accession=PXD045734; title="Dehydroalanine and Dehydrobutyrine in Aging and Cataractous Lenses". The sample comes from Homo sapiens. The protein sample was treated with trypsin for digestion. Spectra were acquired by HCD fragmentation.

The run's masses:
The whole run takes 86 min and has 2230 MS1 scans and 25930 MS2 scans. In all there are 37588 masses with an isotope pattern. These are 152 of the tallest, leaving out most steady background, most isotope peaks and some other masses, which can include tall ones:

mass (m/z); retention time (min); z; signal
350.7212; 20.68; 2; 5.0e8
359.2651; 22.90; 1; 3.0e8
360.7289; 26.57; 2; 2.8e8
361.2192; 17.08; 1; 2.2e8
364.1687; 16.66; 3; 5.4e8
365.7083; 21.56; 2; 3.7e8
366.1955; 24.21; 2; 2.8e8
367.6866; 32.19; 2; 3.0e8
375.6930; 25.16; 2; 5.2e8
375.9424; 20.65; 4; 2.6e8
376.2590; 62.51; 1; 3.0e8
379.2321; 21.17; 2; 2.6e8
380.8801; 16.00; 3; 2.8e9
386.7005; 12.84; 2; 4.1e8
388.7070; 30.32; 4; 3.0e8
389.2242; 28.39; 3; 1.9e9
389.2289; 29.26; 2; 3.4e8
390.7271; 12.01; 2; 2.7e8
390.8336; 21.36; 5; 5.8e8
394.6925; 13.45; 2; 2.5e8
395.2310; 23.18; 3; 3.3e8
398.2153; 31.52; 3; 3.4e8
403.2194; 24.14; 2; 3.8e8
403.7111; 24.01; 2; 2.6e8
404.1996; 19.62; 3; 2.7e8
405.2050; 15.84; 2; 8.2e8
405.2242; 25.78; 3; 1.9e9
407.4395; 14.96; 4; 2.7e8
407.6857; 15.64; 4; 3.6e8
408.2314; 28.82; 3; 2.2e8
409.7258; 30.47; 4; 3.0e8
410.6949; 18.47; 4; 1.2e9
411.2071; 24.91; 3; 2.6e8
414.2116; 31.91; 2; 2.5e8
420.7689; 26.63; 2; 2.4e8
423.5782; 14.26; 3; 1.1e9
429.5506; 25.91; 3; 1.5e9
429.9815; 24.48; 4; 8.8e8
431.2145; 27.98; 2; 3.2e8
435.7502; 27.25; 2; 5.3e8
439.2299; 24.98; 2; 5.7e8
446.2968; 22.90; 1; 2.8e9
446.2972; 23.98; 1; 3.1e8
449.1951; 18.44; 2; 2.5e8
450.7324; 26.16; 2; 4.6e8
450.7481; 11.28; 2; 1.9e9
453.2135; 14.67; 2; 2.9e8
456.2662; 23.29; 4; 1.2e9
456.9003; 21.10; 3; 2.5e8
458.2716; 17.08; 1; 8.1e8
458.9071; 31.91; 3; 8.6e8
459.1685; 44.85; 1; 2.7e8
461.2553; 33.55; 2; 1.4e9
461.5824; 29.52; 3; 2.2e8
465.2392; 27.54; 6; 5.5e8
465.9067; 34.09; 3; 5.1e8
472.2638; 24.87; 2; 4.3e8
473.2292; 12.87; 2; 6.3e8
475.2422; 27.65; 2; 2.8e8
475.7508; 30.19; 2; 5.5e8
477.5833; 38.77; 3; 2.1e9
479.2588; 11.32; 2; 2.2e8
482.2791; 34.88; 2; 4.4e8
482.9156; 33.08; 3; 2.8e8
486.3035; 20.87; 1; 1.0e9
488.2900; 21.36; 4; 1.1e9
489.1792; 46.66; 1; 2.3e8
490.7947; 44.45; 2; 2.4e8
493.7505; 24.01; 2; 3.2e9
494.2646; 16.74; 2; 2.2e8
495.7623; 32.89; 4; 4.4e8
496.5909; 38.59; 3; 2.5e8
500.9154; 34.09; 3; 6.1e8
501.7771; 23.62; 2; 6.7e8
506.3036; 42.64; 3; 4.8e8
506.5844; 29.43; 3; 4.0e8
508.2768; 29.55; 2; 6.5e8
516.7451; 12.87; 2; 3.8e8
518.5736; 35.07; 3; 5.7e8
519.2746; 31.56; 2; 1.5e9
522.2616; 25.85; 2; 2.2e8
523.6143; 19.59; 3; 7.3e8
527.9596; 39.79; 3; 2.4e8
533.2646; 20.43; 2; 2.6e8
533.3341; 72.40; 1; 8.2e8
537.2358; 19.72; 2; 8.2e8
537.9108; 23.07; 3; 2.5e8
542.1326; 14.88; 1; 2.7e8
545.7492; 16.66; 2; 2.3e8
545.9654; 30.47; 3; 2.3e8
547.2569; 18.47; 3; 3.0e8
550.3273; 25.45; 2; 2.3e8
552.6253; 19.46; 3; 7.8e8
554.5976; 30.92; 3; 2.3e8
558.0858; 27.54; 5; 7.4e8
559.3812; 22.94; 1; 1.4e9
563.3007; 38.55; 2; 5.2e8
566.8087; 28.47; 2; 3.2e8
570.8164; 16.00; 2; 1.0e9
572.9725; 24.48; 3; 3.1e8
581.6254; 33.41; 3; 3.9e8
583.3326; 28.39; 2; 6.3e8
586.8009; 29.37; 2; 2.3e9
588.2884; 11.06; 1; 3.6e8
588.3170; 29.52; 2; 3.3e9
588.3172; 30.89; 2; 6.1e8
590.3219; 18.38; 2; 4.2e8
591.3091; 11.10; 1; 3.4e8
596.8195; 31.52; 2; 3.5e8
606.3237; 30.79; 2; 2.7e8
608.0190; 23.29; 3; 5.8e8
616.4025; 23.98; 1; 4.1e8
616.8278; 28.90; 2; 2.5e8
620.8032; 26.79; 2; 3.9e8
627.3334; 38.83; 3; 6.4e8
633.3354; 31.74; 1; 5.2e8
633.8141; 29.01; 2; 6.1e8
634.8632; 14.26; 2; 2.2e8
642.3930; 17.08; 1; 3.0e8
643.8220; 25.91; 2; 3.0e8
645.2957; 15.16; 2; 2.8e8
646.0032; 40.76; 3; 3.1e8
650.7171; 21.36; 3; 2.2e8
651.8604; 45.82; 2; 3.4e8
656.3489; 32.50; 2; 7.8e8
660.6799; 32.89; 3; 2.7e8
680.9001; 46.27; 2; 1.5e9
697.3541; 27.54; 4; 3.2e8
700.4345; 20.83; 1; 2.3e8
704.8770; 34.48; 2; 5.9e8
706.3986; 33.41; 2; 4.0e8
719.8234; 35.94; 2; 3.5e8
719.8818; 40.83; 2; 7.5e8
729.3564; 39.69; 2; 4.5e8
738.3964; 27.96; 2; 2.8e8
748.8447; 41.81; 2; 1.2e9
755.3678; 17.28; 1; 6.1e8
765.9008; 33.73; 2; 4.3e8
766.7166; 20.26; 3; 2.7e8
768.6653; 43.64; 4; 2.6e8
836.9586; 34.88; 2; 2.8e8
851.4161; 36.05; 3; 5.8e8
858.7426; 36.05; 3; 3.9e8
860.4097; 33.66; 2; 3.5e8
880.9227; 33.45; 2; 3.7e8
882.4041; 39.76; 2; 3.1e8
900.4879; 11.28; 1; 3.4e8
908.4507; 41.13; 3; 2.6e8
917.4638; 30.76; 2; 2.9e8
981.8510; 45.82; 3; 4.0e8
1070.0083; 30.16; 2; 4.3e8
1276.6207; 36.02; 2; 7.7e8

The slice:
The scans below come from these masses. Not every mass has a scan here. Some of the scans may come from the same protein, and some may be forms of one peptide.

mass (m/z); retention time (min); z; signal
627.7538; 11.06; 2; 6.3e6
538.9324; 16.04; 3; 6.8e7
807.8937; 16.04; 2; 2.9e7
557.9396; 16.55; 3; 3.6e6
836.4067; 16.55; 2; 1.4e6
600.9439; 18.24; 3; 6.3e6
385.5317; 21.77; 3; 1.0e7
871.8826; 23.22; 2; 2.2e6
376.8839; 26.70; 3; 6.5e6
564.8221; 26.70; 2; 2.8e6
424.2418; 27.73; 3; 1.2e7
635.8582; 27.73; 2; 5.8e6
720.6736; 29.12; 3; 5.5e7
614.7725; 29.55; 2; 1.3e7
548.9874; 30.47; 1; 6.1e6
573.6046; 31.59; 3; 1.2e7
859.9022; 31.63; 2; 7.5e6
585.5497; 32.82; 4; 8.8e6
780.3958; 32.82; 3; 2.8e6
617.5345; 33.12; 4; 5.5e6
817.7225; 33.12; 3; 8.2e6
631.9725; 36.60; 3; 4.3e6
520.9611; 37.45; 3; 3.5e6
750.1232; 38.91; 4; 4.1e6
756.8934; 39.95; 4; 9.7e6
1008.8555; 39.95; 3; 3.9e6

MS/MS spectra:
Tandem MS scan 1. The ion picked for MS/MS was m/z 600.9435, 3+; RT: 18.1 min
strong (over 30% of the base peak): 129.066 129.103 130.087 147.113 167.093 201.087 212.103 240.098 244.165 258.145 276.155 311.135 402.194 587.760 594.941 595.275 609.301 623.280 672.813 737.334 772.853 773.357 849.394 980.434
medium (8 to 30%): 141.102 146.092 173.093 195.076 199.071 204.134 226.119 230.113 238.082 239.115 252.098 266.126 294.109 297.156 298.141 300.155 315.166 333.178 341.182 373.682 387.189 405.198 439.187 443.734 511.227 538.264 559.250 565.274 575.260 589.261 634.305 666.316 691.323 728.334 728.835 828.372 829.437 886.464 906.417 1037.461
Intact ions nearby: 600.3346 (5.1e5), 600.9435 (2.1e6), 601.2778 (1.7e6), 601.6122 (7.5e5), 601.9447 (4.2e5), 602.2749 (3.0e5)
Assignments:
mz,ion
147.113,y1 +K
276.155,y2 +E
405.198,y3 +E
634.305,y5 +TQ
849.394,y7 +SQ
980.434,y8 +M
587.760,y9 2+ +H(+57.02)
623.280,y10 2+ +A
672.813,y11 2+ +V
737.334,y12 2+ +E
772.853,y13 2+ +A
129.103,y1-H2O
130.087,y1-NH3
258.145,y2-H2O
387.189,y3-H2O
728.334,y12-H2O 2+
828.372,y14-NH3 2+
239.115,b2-H2O
240.098,b2-NH3
311.135,b3-NH3
538.264,b5-H2O
609.301,b6-H2O
402.194,b7-H2O 2+
511.227,b9-H2O 2+
575.260,b10-H2O 2+
594.941,prec-H2O 3+
173.093,int. AE-CO
201.087,int. AE
212.103,int. QT-H2O
230.113,int. QT
266.126,int. AH(+57.02)
300.155,int. AEV
595.275,prec-H2O 3+ M+1
728.835,y12-H2O 2+ M+1
773.357,y13 2+ M+1
Best candidate: QQAEVAH(+57.02)MSQTQEEK (prob. 70%); else QQAEVAHM(+57.02)SQTQEEK (prob. 5%)
The fragments leave the site open.
From: Phakinin (BFSP2, Q13515), if the peptide is right

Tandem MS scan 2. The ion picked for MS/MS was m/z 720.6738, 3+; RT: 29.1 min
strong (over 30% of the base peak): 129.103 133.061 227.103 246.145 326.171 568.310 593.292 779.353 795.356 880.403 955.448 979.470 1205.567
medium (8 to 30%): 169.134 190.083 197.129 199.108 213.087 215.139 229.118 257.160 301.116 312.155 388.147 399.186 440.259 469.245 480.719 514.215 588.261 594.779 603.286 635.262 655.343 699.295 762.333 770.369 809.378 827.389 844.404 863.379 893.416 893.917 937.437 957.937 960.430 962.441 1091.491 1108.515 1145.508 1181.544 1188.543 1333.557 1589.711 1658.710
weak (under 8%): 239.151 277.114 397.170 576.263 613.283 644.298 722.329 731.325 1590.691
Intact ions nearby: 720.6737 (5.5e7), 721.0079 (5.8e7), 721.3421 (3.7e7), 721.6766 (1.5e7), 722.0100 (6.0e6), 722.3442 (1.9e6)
Assignments:
mz,ion
979.470,y8
1108.515,y9 +E
809.378,b6
469.245,b7 2+ +K
1181.544,b9 +DE
962.441,y8-NH3
1091.491,y9-NH3
Best candidate: (+57.02)-EYLFQAKDEAEMSSWLR (prob. 30%)
From: Spectrin beta chain, non-erythrocytic 2 (SPTBN2, O15020), if the peptide is right

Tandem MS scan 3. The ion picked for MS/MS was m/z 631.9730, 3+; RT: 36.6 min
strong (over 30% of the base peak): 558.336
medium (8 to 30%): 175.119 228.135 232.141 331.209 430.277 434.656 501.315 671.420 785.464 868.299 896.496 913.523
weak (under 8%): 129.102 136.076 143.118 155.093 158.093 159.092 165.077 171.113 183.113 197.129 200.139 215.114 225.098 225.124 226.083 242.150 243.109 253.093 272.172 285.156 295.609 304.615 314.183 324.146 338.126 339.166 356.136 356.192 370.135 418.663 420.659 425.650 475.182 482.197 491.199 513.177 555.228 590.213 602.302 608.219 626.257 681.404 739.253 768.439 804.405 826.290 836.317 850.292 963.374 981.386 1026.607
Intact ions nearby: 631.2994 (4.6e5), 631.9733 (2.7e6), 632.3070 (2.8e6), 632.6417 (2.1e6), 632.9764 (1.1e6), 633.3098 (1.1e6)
Assignments:
mz,ion
175.119,y1 +R
232.141,y2 +G
331.209,y3 +V
430.277,y4 +V
501.315,y5 +A
558.336,y6 +G
671.420,y7 +L
785.464,y8 +N
913.523,y9 +Q
1026.607,y10 +L
356.136,b2 +HW(+31.99)
608.219,b4 +HD
304.615,b4 2+
370.135,b5 2+ +M
868.299,b6 +E
434.656,b6 2+
981.386,b7 +L
491.199,b7 2+
555.228,b8 2+ +Q
158.093,y1-NH3
215.114,y2-NH3
314.183,y3-NH3
768.439,y8-NH3
896.496,y9-NH3
338.126,b2-H2O
475.182,b3-H2O
590.213,b4-H2O
295.609,b4-H2O 2+
850.292,b6-H2O
425.650,b6-H2O 2+
963.374,b7-H2O
482.197,b7-H2O 2+
143.118,int. LG-CO
171.113,int. LG
200.139,int. NL-CO
225.098,int. HD-CO
228.135,int. NL
242.150,int. LQ
243.109,int. QN
253.093,int. HD
285.156,int. NLG
356.192,int. LQN
513.177,int. HDME
159.092,imm. W
Best candidate: HW(+31.99)HDMELQNLGAVVGR (prob. 85%)
From: Phakinin (BFSP2, Q13515)

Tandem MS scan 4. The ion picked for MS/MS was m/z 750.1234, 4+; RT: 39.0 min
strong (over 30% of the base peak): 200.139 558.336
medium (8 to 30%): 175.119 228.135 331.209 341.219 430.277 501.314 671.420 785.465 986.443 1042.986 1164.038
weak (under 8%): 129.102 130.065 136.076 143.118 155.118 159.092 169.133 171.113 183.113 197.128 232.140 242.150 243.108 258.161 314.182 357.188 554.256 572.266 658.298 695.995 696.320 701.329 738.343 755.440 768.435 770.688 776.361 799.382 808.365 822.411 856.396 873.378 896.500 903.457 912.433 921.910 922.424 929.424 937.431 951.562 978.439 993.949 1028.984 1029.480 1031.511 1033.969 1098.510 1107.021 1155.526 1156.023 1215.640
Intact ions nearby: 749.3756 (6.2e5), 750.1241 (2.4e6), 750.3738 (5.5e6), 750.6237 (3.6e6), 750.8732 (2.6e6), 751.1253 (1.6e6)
Relative to scan 3, the neutral mass is about 1103.57 Da heavier. Recurring here: scan 3's y1, y2, y3, y4, y5, y6, y7 and y8. Shifted by that mass, divided by the ion's charge: scan 3's b4 2+ to 856.396 (b14 2+ here), b5 2+ to 921.910 (b15 2+ here), b6 2+ to 986.443 (b16 2+ here), b7 2+ to 1042.986 (b17 2+ here), b8 2+ to 1107.021 (b18 2+ here).
Assignments:
mz,ion
175.119,y1 +R
232.140,y2 +G
331.209,y3 +V
430.277,y4 +V
501.314,y5 +A
558.336,y6 +G
671.420,y7 +L
785.465,y8 +N
228.135,b2 +(+57.02)-GL
572.266,b5 +ENT
822.411,b7 +LH
937.431,b8 +D
856.396,b14 2+
921.910,b15 2+ +M
986.443,b16 2+ +E
1042.986,b17 2+ +L
1107.021,b18 2+ +Q
738.343,b18 3+
1164.038,b19 2+ +N
776.361,b19 3+
314.182,y3-NH3
768.435,y8-NH3
896.500,y9-NH3
554.256,b5-H2O
1033.969,b17-H2O 2+
1098.510,b18-NH3 2+
1155.526,b19-NH3 2+
200.139,a2
143.118,int. LG-CO
171.113,int. LG
242.150,int. LQ
243.108,int. QN
341.219,int. LGAV
159.092,imm. W
1156.023,b19-NH3 2+ M+1
Best candidate: (+57.02)-GLENTLHDAKHWHDMELQNLGAVVGR (prob. 65%)
From: Phakinin (BFSP2, Q13515), if the peptide is right

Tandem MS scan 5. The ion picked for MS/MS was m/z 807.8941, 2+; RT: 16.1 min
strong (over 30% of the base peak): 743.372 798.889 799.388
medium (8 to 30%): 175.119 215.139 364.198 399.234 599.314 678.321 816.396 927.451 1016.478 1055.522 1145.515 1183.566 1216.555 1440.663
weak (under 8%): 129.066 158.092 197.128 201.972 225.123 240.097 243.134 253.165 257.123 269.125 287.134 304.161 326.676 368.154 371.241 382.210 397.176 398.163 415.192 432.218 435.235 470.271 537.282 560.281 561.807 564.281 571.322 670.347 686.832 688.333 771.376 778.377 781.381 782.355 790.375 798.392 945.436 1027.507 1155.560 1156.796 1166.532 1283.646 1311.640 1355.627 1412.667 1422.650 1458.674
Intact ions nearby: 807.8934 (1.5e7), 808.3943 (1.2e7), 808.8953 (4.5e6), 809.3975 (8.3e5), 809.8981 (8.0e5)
Assignments:
mz,ion
175.119,y1 +R
304.161,y2 +E
432.218,y3 +Q
560.281,y4 +Q
688.333,y5 +Q
816.396,y6 +Q
945.436,y7 +E
1016.478,y8 +A
1145.515,y9 +E
1216.555,y10 +A
686.832,y11 2+ +R
743.372,y12 2+ +I
243.134,b2 +EI
399.234,b3 +R
470.271,b4 +A
599.314,b5 +E
670.347,b6 +A
799.388,b7 +E
927.451,b8 +Q
1055.522,b9 +Q
1183.566,b10 +Q
1311.640,b11 +Q
1440.663,b12 +E
158.092,y1-NH3
287.134,y2-NH3
415.192,y3-NH3
798.392,y6-H2O
1355.627,y11-NH3
678.321,y11-NH3 2+
225.123,b2-H2O
382.210,b3-NH3
326.676,b6-H2O 2+
781.381,b7-H2O
782.355,b7-NH3
1166.532,b10-NH3
1422.650,b12-H2O
215.139,a2
371.241,a3
571.322,a5
1412.667,a12
798.889,prec-H2O 2+
257.123,int. QQ
Best candidate: EIRAEAEQQQQER (prob. 99%)
From: Phakinin (BFSP2, Q13515)

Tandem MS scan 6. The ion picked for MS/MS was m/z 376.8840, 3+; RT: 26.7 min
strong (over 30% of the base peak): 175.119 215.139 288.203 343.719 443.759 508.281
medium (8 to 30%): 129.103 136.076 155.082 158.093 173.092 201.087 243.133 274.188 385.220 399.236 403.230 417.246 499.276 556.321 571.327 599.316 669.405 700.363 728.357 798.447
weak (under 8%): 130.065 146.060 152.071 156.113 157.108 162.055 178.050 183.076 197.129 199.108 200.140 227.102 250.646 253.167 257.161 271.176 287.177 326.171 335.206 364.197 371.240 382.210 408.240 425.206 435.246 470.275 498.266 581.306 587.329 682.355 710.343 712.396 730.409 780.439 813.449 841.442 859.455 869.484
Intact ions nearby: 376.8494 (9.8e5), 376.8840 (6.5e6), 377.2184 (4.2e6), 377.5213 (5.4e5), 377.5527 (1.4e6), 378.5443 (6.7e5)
Assignments:
mz,ion
175.119,y1 +R
288.203,y2 +I
417.246,y3 +E
287.177,y4 2+ +R
343.719,y5 2+ +L
408.240,y6 2+ +E
443.759,y7 2+ +A
508.281,y8 2+ +E
243.133,b2 +LE
712.396,b6
841.442,b7 +E
157.108,y1-H2O
158.093,y1-NH3
271.176,y2-NH3
399.236,y3-H2O
556.321,y4-NH3
669.405,y5-NH3
335.206,y5-NH3 2+
798.447,y6-NH3
869.484,y7-NH3
435.246,y7-NH3 2+
499.276,y8-H2O 2+
425.206,b4-H2O
215.139,a2
813.449,a7
173.092,int. EA-CO
183.076,int. EA-H2O
201.087,int. EA
470.275,int. AELR
Best candidate: LEAELREIR (prob. 99%)
From: Phakinin (BFSP2, Q13515)

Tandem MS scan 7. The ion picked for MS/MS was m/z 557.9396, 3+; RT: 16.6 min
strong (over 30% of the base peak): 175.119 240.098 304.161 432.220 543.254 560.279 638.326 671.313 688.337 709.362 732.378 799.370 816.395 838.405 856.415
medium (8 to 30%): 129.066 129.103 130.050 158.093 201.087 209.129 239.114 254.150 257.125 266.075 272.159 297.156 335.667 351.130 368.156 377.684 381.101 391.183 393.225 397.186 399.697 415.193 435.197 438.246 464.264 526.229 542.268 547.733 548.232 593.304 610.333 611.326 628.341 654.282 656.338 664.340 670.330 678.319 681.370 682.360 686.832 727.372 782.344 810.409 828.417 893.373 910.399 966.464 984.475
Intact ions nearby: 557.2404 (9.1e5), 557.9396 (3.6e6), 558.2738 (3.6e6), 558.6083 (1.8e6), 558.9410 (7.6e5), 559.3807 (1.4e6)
Assignments:
mz,ion
175.119,y1 +R
304.161,y2 +E
432.220,y3 +Q
560.279,y4 +Q
688.337,y5 +Q
816.395,y6 +Q
686.832,y11 2+
656.338,b5
727.372,b6 +A
856.415,b7 +E
984.475,b8 +Q
158.093,y1-NH3
415.193,y3-NH3
542.268,y4-H2O
543.254,y4-NH3
670.330,y5-H2O
671.313,y5-NH3
335.667,y5-H2O 2+
799.370,y6-NH3
399.697,y6-H2O 2+
678.319,y11-NH3 2+
438.246,b3-H2O
638.326,b5-H2O
709.362,b6-H2O
838.405,b7-H2O
966.464,b8-H2O
272.159,a2
628.341,a5
828.417,a7
201.087,int. AE
257.125,int. QQ
Best candidate: (+57.02)-EIRAEAEQQQQER (prob. 45%); else E(+57.02)IRAEAEQQQQER (prob. 15%)
The fragments leave the site open.
From: Phakinin (BFSP2, Q13515), if the peptide is right

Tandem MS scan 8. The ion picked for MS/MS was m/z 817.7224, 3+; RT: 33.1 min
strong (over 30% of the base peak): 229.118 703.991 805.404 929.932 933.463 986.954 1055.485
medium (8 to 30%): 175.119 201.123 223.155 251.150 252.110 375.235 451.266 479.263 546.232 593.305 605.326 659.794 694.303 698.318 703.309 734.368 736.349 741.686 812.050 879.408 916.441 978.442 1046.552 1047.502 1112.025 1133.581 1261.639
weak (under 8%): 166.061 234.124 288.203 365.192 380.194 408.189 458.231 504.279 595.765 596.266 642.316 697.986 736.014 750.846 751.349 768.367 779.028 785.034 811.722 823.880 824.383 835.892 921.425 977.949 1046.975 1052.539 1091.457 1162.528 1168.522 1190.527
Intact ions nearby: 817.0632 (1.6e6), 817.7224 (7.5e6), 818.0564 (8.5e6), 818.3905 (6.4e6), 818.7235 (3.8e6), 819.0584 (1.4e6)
Assignments: no ion series assigned
Best candidate: no peptide assigned

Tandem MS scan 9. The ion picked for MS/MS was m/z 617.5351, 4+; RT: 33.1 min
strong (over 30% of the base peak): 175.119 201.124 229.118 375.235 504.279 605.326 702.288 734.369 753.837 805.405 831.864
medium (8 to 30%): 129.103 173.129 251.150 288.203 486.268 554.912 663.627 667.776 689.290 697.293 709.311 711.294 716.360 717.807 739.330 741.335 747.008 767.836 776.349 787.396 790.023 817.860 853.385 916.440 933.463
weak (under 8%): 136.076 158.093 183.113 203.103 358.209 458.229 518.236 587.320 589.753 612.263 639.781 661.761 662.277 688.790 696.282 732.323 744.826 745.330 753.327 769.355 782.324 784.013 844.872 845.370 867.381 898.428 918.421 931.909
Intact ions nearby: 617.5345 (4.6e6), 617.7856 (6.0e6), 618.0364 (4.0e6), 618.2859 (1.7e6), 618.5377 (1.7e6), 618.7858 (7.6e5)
Assignments: no ion series assigned
Best candidate: no confident match

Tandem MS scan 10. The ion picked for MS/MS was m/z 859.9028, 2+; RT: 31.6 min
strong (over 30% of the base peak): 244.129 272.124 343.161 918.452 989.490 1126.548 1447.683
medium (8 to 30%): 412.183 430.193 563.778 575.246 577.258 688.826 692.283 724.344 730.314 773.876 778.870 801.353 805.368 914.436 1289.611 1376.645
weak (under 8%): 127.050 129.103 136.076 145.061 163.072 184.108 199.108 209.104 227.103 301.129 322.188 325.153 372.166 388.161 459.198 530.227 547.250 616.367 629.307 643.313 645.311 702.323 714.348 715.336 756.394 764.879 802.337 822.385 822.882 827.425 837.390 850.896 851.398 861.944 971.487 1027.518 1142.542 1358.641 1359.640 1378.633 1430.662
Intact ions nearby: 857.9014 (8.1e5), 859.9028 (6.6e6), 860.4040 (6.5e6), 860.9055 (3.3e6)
Assignments:
mz,ion
163.072,y2 +SG
577.258,y5 +REE
692.283,y6 +D
805.368,y7 +L
918.452,y8 +L
989.490,y9 +A
1126.548,y10 +H
563.778,y10 2+
1289.611,y11 +Y
645.311,y11 2+
1376.645,y12 +S
688.826,y12 2+
1447.683,y13 +A
724.344,y13 2+
773.876,y14 2+ +V
272.124,b2 +(+57.02)-DV
343.161,b3 +A
430.193,b4 +S
730.314,b6 +YH
801.353,b7 +A
914.436,b8 +L
1027.518,b9 +L
1142.542,b10 +D
714.348,b12 2+ +RE
778.870,b13 2+ +E
822.385,b14 2+ +S
971.487,y9-H2O
1358.641,y12-H2O
1430.662,y13-NH3
715.336,y13-H2O 2+
764.879,y14-H2O 2+
325.153,b3-H2O
412.183,b4-H2O
575.246,b5-H2O
145.061,a1
244.129,a2
702.323,a6
850.896,prec-H2O 2+
209.104,int. HA
301.129,int. YH
322.188,int. HAL
372.166,int. YHA
388.161,int. SYH
459.198,int. ASYH
136.076,imm. Y
851.398,prec-H2O 2+ M+1
1359.640,y12-H2O M+1
Best candidate: (+57.02)-DVASYHALLDREESG (prob. 75%); else D(+57.02)VASYHALLDREESG (prob. 15%)
The fragments leave the site open.
From: Phakinin (BFSP2, Q13515)

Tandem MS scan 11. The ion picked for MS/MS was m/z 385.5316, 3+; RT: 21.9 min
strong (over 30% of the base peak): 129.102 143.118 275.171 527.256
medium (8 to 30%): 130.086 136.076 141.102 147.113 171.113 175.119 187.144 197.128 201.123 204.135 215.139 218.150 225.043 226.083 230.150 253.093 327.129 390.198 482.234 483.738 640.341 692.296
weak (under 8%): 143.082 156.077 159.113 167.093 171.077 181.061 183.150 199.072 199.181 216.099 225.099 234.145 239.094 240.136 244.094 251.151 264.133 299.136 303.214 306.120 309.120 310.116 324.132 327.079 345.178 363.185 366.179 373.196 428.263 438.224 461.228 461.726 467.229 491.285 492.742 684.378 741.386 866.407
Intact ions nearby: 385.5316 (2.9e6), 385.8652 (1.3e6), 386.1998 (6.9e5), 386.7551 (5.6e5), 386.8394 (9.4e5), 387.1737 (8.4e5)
Assignments:
mz,ion
147.113,y1 +K
218.150,y2 +A
390.198,y3 +D(+57.02)
527.256,y4 +H
264.133,y4 2+
640.341,y5 +L
741.386,y6 +T
492.742,y8 2+ +EN
171.113,b2 +GL
129.102,y1-H2O
130.086,y1-NH3
201.123,y2-NH3
483.738,y8-H2O 2+
143.118,a2
Best candidate: GLENTLHD(+57.02)AK (prob. 60%); else GLENTLH(+57.02)DAK (prob. 10%)
The fragments leave the site open.
From: Phakinin (BFSP2, Q13515), if the peptide is right

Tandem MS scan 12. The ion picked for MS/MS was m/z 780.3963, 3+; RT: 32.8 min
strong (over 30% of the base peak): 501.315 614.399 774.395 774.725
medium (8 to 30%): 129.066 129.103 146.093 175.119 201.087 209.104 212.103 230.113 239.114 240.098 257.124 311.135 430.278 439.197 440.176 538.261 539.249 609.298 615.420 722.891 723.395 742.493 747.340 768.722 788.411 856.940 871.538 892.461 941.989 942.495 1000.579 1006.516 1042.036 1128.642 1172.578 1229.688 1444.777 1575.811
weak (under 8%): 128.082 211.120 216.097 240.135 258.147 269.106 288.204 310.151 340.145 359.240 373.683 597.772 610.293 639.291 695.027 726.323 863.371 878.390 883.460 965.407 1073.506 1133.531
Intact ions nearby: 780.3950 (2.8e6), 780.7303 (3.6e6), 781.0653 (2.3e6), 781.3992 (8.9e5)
Assignments:
mz,ion
175.119,y1 +R
288.204,y2 +L
359.240,y3 +A
430.278,y4 +A
501.315,y5 +A
614.399,y6 +L
742.493,y7 +K
871.538,y8 +E
1000.579,y9 +E
1128.642,y10 +Q
1229.688,y11 +T
1444.777,y13 +SQ
722.891,y13 2+
1575.811,y14 +M
788.411,y14 2+
856.940,y15 2+ +H
892.461,y16 2+ +A
941.989,y17 2+ +V
1006.516,y18 2+ +E
1042.036,y19 2+ +A
695.027,y19 3+
257.124,b2 +QQ
883.460,y16-H2O 2+
239.114,b2-H2O
240.098,b2-NH3
310.151,b3-H2O
311.135,b3-NH3
439.197,b4-H2O
440.176,b4-NH3
538.261,b5-H2O
539.249,b5-NH3
609.298,b6-H2O
747.340,b7-NH3
373.683,b7-H2O 2+
878.390,b8-NH3
965.407,b9-NH3
774.395,prec-H2O 3+
774.725,prec-NH3 3+
201.087,int. AE
209.104,int. AH
212.103,int. QT-H2O
216.097,int. SQ
230.113,int. QT
240.135,int. EK-H2O
258.147,int. EK
269.106,int. HM
340.145,int. AHM
723.395,y13 2+ M+1
942.495,y17 2+ M+1
Best candidate: QQAEVAHMSQTQEEKLAAALR (prob. 99%)
From: Phakinin (BFSP2, Q13515)

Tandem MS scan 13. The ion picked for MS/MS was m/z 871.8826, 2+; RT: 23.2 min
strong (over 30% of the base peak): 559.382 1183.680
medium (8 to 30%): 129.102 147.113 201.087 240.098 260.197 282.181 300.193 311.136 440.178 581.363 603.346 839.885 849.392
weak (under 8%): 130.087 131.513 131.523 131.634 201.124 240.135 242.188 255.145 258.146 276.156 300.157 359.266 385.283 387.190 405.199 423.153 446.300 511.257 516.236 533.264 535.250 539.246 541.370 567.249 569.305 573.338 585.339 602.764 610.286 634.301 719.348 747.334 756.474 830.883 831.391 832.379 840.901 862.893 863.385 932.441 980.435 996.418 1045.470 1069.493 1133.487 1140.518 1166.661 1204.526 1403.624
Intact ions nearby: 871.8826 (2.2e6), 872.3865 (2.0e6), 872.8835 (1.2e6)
Assignments:
mz,ion
147.113,y1 +K
276.156,y2 +E
405.199,y3 +E
533.264,y4 +Q
634.301,y5 +T
849.392,y7 +SQ
996.418,y8 +M(+15.99)
1133.487,y9 +H
567.249,y9 2+
1204.526,y10 +A
602.764,y10 2+
240.098,b2 +(-17.03)-QQ
311.136,b3 +A
440.178,b4 +E
539.246,b5 +V
610.286,b6 +A
747.334,b7 +H
129.102,y1-H2O
130.087,y1-NH3
258.146,y2-H2O
387.190,y3-H2O
516.236,y4-NH3
831.391,y7-H2O
832.379,y7-NH3
1069.493,y9-CH4SO
535.250,y9-CH4SO 2+
423.153,b4-NH3
1045.470,b10-CH4SO
1403.624,b13-CH4SO
719.348,a7
839.885,prec-CH4SO 2+
862.893,prec-H2O 2+
863.385,prec-NH3 2+
300.157,int. AEV
Best candidate: (-17.03)-QQAEVAHM(+15.99)SQTQEEK (prob. 99%)
From: Phakinin (BFSP2, Q13515)

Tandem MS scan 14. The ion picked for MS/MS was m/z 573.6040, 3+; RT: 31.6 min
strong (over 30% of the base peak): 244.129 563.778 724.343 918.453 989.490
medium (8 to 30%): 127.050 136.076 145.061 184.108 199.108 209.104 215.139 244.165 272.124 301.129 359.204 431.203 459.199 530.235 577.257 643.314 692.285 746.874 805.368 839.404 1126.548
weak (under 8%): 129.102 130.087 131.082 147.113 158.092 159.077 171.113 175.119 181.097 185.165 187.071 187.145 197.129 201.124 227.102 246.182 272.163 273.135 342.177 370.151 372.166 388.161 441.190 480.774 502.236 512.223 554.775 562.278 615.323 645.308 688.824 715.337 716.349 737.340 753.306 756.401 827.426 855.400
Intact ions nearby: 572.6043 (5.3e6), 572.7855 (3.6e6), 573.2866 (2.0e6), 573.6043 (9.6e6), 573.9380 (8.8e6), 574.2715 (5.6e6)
Assignments:
mz,ion
577.257,y5
692.285,y6 +D
805.368,y7 +L
918.453,y8 +L
989.490,y9 +A
1126.548,y10 +H
563.778,y10 2+
645.308,y11 2+ +Y
688.824,y12 2+ +S
724.343,y13 2+ +A
272.124,b2 +(+57.02)-DV
554.775,y10-H2O 2+
715.337,y13-H2O 2+
145.061,a1
244.129,a2
131.082,int. AS-CO
159.077,int. AS
171.113,int. VA
209.104,int. HA
273.135,int. YH-CO
301.129,int. YH
370.151,int. SYH-H2O
372.166,int. YHA
388.161,int. SYH
459.199,int. ASYH
136.076,imm. Y
Best candidate: (+57.02)-DVASYHALLDREESG (prob. 70%)
From: Phakinin (BFSP2, Q13515), if the peptide is right

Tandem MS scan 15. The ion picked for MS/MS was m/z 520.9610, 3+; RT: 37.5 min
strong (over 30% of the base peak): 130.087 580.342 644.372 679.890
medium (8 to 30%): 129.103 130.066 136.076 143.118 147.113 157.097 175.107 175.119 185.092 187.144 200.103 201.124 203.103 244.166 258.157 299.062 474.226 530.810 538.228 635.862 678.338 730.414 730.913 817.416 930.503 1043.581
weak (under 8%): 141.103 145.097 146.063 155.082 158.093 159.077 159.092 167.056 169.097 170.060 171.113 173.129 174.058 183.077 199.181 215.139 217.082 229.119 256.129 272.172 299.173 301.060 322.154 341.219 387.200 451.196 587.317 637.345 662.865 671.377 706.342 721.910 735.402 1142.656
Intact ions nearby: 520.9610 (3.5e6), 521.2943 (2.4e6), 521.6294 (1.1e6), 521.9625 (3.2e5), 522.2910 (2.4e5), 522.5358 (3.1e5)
Assignments:
mz,ion
175.119,y1 +R
678.338,y5
530.810,y8 2+ +LIR
580.342,y9 2+ +V
644.372,y10 2+ +Q
679.890,y11 2+ +A
730.414,y12 2+ +T
203.103,b2 +TT
158.093,y1-NH3
817.416,y6-NH3
930.503,y7-NH3
1043.581,y8-NH3
1142.656,y9-NH3
635.862,y10-NH3 2+
671.377,y11-NH3 2+
185.092,b2-H2O
256.129,b3-H2O
175.107,a2
200.103,int. AQ
299.173,int. AQV
341.219,int. QVL
730.913,y12 2+ M+1
Best candidate: TTAQVLIRFPMQR (prob. 99%)
From: Aldo-keto reductase family 1 member B1 (AKR1B1, P15121)

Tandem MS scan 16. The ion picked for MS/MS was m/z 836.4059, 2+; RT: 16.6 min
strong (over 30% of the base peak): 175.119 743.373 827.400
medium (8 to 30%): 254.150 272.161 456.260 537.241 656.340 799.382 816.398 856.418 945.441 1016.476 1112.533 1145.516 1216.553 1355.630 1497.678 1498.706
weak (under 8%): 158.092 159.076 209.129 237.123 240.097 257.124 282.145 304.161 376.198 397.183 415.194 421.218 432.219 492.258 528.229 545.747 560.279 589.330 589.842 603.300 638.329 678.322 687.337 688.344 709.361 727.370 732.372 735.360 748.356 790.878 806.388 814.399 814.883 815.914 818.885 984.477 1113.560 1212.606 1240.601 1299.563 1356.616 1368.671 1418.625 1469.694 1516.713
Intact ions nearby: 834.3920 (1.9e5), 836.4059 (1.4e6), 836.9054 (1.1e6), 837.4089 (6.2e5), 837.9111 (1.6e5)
Relative to scan 5, this peptide measures about 57.02 Da heavier. Recurring here: that scan's y4, y5, y6, y7, y8, y9, y10 and y12 2+. Moved by the same mass: that scan's b3 to 456.260, b5 to 656.340, b6 to 727.370, b7 to 856.418, b8 to 984.477.
Assignments:
mz,ion
175.119,y1 +R
304.161,y2 +E
432.219,y3 +Q
560.279,y4 +Q
688.344,y5 +Q
816.398,y6 +Q
945.441,y7 +E
1016.476,y8 +A
1145.516,y9 +E
1216.553,y10 +A
743.373,y12 2+ +IR
456.260,b3 +(+57.02)-EIR
656.340,b5 +AE
727.370,b6 +A
856.418,b7 +E
984.477,b8 +Q
1112.533,b9 +Q
1240.601,b10 +Q
1368.671,b11 +Q
1497.678,b12 +E
158.092,y1-NH3
415.194,y3-NH3
799.382,y6-NH3
1355.630,y11-NH3
678.322,y11-NH3 2+
282.145,b2-H2O
638.329,b5-H2O
709.361,b6-H2O
159.076,a1
272.161,a2
1212.606,a10
1469.694,a12
827.400,prec-H2O 2+
257.124,int. QQ
Best candidate: (+57.02)-EIRAEAEQQQQER (prob. 75%); else E(+57.02)IRAEAEQQQQER (prob. 10%)
The fragments leave the site open.
From: Phakinin (BFSP2, Q13515)

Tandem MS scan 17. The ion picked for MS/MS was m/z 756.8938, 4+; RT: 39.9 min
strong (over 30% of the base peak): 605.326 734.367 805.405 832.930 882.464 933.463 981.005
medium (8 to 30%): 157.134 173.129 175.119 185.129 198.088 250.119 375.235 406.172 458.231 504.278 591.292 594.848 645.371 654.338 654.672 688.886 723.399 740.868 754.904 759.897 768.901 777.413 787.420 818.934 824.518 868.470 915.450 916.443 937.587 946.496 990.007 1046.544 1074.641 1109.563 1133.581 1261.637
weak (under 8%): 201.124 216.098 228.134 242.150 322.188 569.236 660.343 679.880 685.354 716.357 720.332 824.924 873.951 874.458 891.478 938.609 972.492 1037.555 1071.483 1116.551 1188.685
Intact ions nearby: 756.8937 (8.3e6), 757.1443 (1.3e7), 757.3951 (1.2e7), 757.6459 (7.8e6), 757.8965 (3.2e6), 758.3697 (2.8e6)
Assignments:
mz,ion
175.119,y1 +R
375.235,y3 +SL
504.278,y4 +E
605.326,y5 +T
734.367,y6 +E
805.405,y7 +A
933.463,y8 +Q
1046.544,y9 +L
1133.581,y10 +S
1261.637,y11 +Q
185.129,b2 +LA
937.587,b9
1074.641,b10 +H
1188.685,b11 +N
594.848,b11 2+
645.371,b12 2+ +T
688.886,b13 2+ +S
768.901,b14 2+ +C(+57.02)
832.930,b15 2+ +Q
882.464,b16 2+ +V
946.496,b17 2+ +Q
990.007,b18 2+ +S
660.343,b18 3+
716.357,y6-H2O
915.450,y8-H2O
916.443,y8-NH3
458.231,y8-H2O 2+
1116.551,y10-NH3
679.880,b13-H2O 2+
759.897,b14-H2O 2+
873.951,b16-NH3 2+
981.005,b18-H2O 2+
1037.555,b19-H2O 2+
157.134,a2
173.129,int. SL-CO
198.088,int. NT-H2O
201.124,int. SL
216.098,int. NT
228.134,int. QV
242.150,int. LQ
874.458,b16-NH3 2+ M+1
Best candidate: LAAALRVELHNTSC(+57.02)QVQSLQAETESLR (prob. 99%)
From: Phakinin (BFSP2, Q13515)

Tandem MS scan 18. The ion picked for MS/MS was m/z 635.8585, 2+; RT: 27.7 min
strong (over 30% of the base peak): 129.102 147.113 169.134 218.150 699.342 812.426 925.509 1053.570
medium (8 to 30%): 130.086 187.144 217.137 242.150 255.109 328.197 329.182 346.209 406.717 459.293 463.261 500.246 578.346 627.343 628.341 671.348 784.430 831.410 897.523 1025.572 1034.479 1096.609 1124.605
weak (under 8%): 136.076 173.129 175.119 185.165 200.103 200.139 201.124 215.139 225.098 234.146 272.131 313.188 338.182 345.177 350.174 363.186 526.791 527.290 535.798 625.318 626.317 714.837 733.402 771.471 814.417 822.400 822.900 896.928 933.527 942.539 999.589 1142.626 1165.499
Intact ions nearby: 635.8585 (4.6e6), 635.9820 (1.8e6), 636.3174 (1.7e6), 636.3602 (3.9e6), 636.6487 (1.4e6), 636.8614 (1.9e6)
Assignments:
mz,ion
147.113,y1 +K
218.150,y2 +A
346.209,y3 +Q
459.293,y4 +L
771.471,y8
999.589,y10 +VE
578.346,y11 2+ +R
500.246,b4
699.342,b7 +AGA
350.174,b7 2+
812.426,b8 +L
406.717,b8 2+
925.509,b9 +L
463.261,b9 2+
1053.570,b10 +Q
527.290,b10 2+
1124.605,b11 +A
129.102,y1-H2O
130.086,y1-NH3
200.139,y2-H2O
201.124,y2-NH3
328.197,y3-H2O
329.182,y3-NH3
255.109,b2-NH3
671.348,a7
784.430,a8
1025.572,a10
1096.609,a11
627.343,prec-NH3 2+
200.103,int. QA
242.150,int. LQ
313.188,int. LQA
Best candidate: N(+0.98)RVEAGALLQAK (prob. 99%)
From: Phakinin (BFSP2, Q13515)

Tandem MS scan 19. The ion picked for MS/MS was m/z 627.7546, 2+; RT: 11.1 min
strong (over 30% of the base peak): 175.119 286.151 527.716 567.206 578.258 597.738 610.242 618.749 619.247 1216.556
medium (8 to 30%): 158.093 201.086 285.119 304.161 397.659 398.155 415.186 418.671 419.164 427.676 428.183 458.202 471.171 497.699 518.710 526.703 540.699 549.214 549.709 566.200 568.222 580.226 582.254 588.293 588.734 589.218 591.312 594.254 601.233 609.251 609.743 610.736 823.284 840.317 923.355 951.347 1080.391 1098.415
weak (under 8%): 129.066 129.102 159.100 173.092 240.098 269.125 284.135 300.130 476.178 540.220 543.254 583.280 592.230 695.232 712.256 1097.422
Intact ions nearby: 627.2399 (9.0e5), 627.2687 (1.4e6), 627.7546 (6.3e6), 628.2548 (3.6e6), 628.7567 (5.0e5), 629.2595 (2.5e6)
Compared with scan 5, the neutral mass is about 360.28 Da lighter. Shared peaks include scan 5's y1 and y2. Moved by the same mass: that scan's b9 to 695.232 (b6 here), b10 to 823.284 (b7 here), b11 to 951.347 (b8 here), b12 to 1080.391 (b9 here).
Assignments:
mz,ion
175.119,y1 +R
304.161,y2 +E
527.716,y8 2+
592.230,y9 2+ +E
201.086,b2 +AE
695.232,b6
823.284,b7 +Q
951.347,b8 +Q
1080.391,b9 +E
158.093,y1-NH3
286.151,y2-H2O
415.186,y3-NH3
543.254,y4-NH3
518.710,y8-H2O 2+
173.092,a2
923.355,a8
618.749,prec-H2O 2+
619.247,prec-NH3 2+
Best candidate: AEAEQQQQER + a calcium ion in place of two protons (+37.947 Da) (site open) (prob. 90%)
From: Phakinin (BFSP2, Q13515)

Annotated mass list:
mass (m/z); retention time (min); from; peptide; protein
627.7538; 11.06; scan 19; AEAEQQQQER + a calcium ion in place of two protons (+37.947 Da) (site open); BFSP2
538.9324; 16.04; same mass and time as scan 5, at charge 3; EIRAEAEQQQQER; BFSP2
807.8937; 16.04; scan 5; EIRAEAEQQQQER; BFSP2
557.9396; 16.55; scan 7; (+57.02)-EIRAEAEQQQQER (only a guess); BFSP2, if the peptide is right
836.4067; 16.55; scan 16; (+57.02)-EIRAEAEQQQQER (site uncertain); BFSP2
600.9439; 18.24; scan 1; QQAEVAH(+57.02)MSQTQEEK (uncertain); BFSP2, if the peptide is right
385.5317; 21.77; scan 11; GLENTLHD(+57.02)AK (uncertain); BFSP2, if the peptide is right
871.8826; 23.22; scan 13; (-17.03)-QQAEVAHM(+15.99)SQTQEEK; BFSP2
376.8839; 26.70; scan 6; LEAELREIR; BFSP2
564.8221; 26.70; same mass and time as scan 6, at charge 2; LEAELREIR; BFSP2
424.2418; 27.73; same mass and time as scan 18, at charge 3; N(+0.98)RVEAGALLQAK; BFSP2
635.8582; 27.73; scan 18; N(+0.98)RVEAGALLQAK; BFSP2
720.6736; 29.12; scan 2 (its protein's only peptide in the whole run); (+57.02)-EYLFQAKDEAEMSSWLR (only a guess); SPTBN2, if the peptide is right (rests on one peptide)
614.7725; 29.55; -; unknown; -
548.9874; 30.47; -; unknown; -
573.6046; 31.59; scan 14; (+57.02)-DVASYHALLDREESG (uncertain); BFSP2, if the peptide is right
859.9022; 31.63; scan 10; (+57.02)-DVASYHALLDREESG (site uncertain); BFSP2
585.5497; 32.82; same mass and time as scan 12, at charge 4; QQAEVAHMSQTQEEKLAAALR; BFSP2
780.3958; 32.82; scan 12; QQAEVAHMSQTQEEKLAAALR; BFSP2
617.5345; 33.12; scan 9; unknown; -
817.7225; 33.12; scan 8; unknown; -
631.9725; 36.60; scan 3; HW(+31.99)HDMELQNLGAVVGR; BFSP2
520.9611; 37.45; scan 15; TTAQVLIRFPMQR; AKR1B1
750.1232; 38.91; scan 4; (+57.02)-GLENTLHDAKHWHDMELQNLGAVVGR (uncertain); BFSP2, if the peptide is right
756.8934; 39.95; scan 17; LAAALRVELHNTSC(+57.02)QVQSLQAETESLR; BFSP2
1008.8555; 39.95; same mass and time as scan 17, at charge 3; LAAALRVELHNTSC(+57.02)QVQSLQAETESLR; BFSP2

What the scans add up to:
- Scans 3, 5, 6, 10, 12, 13, 16, 17, 18 and 19: 9 peptides of Phakinin (BFSP2, Q13515). These scans cover residues 286-339, 354-388 and 401-415 of its 415 residues. Scans 1, 4, 7, 11 and 14 may belong here too.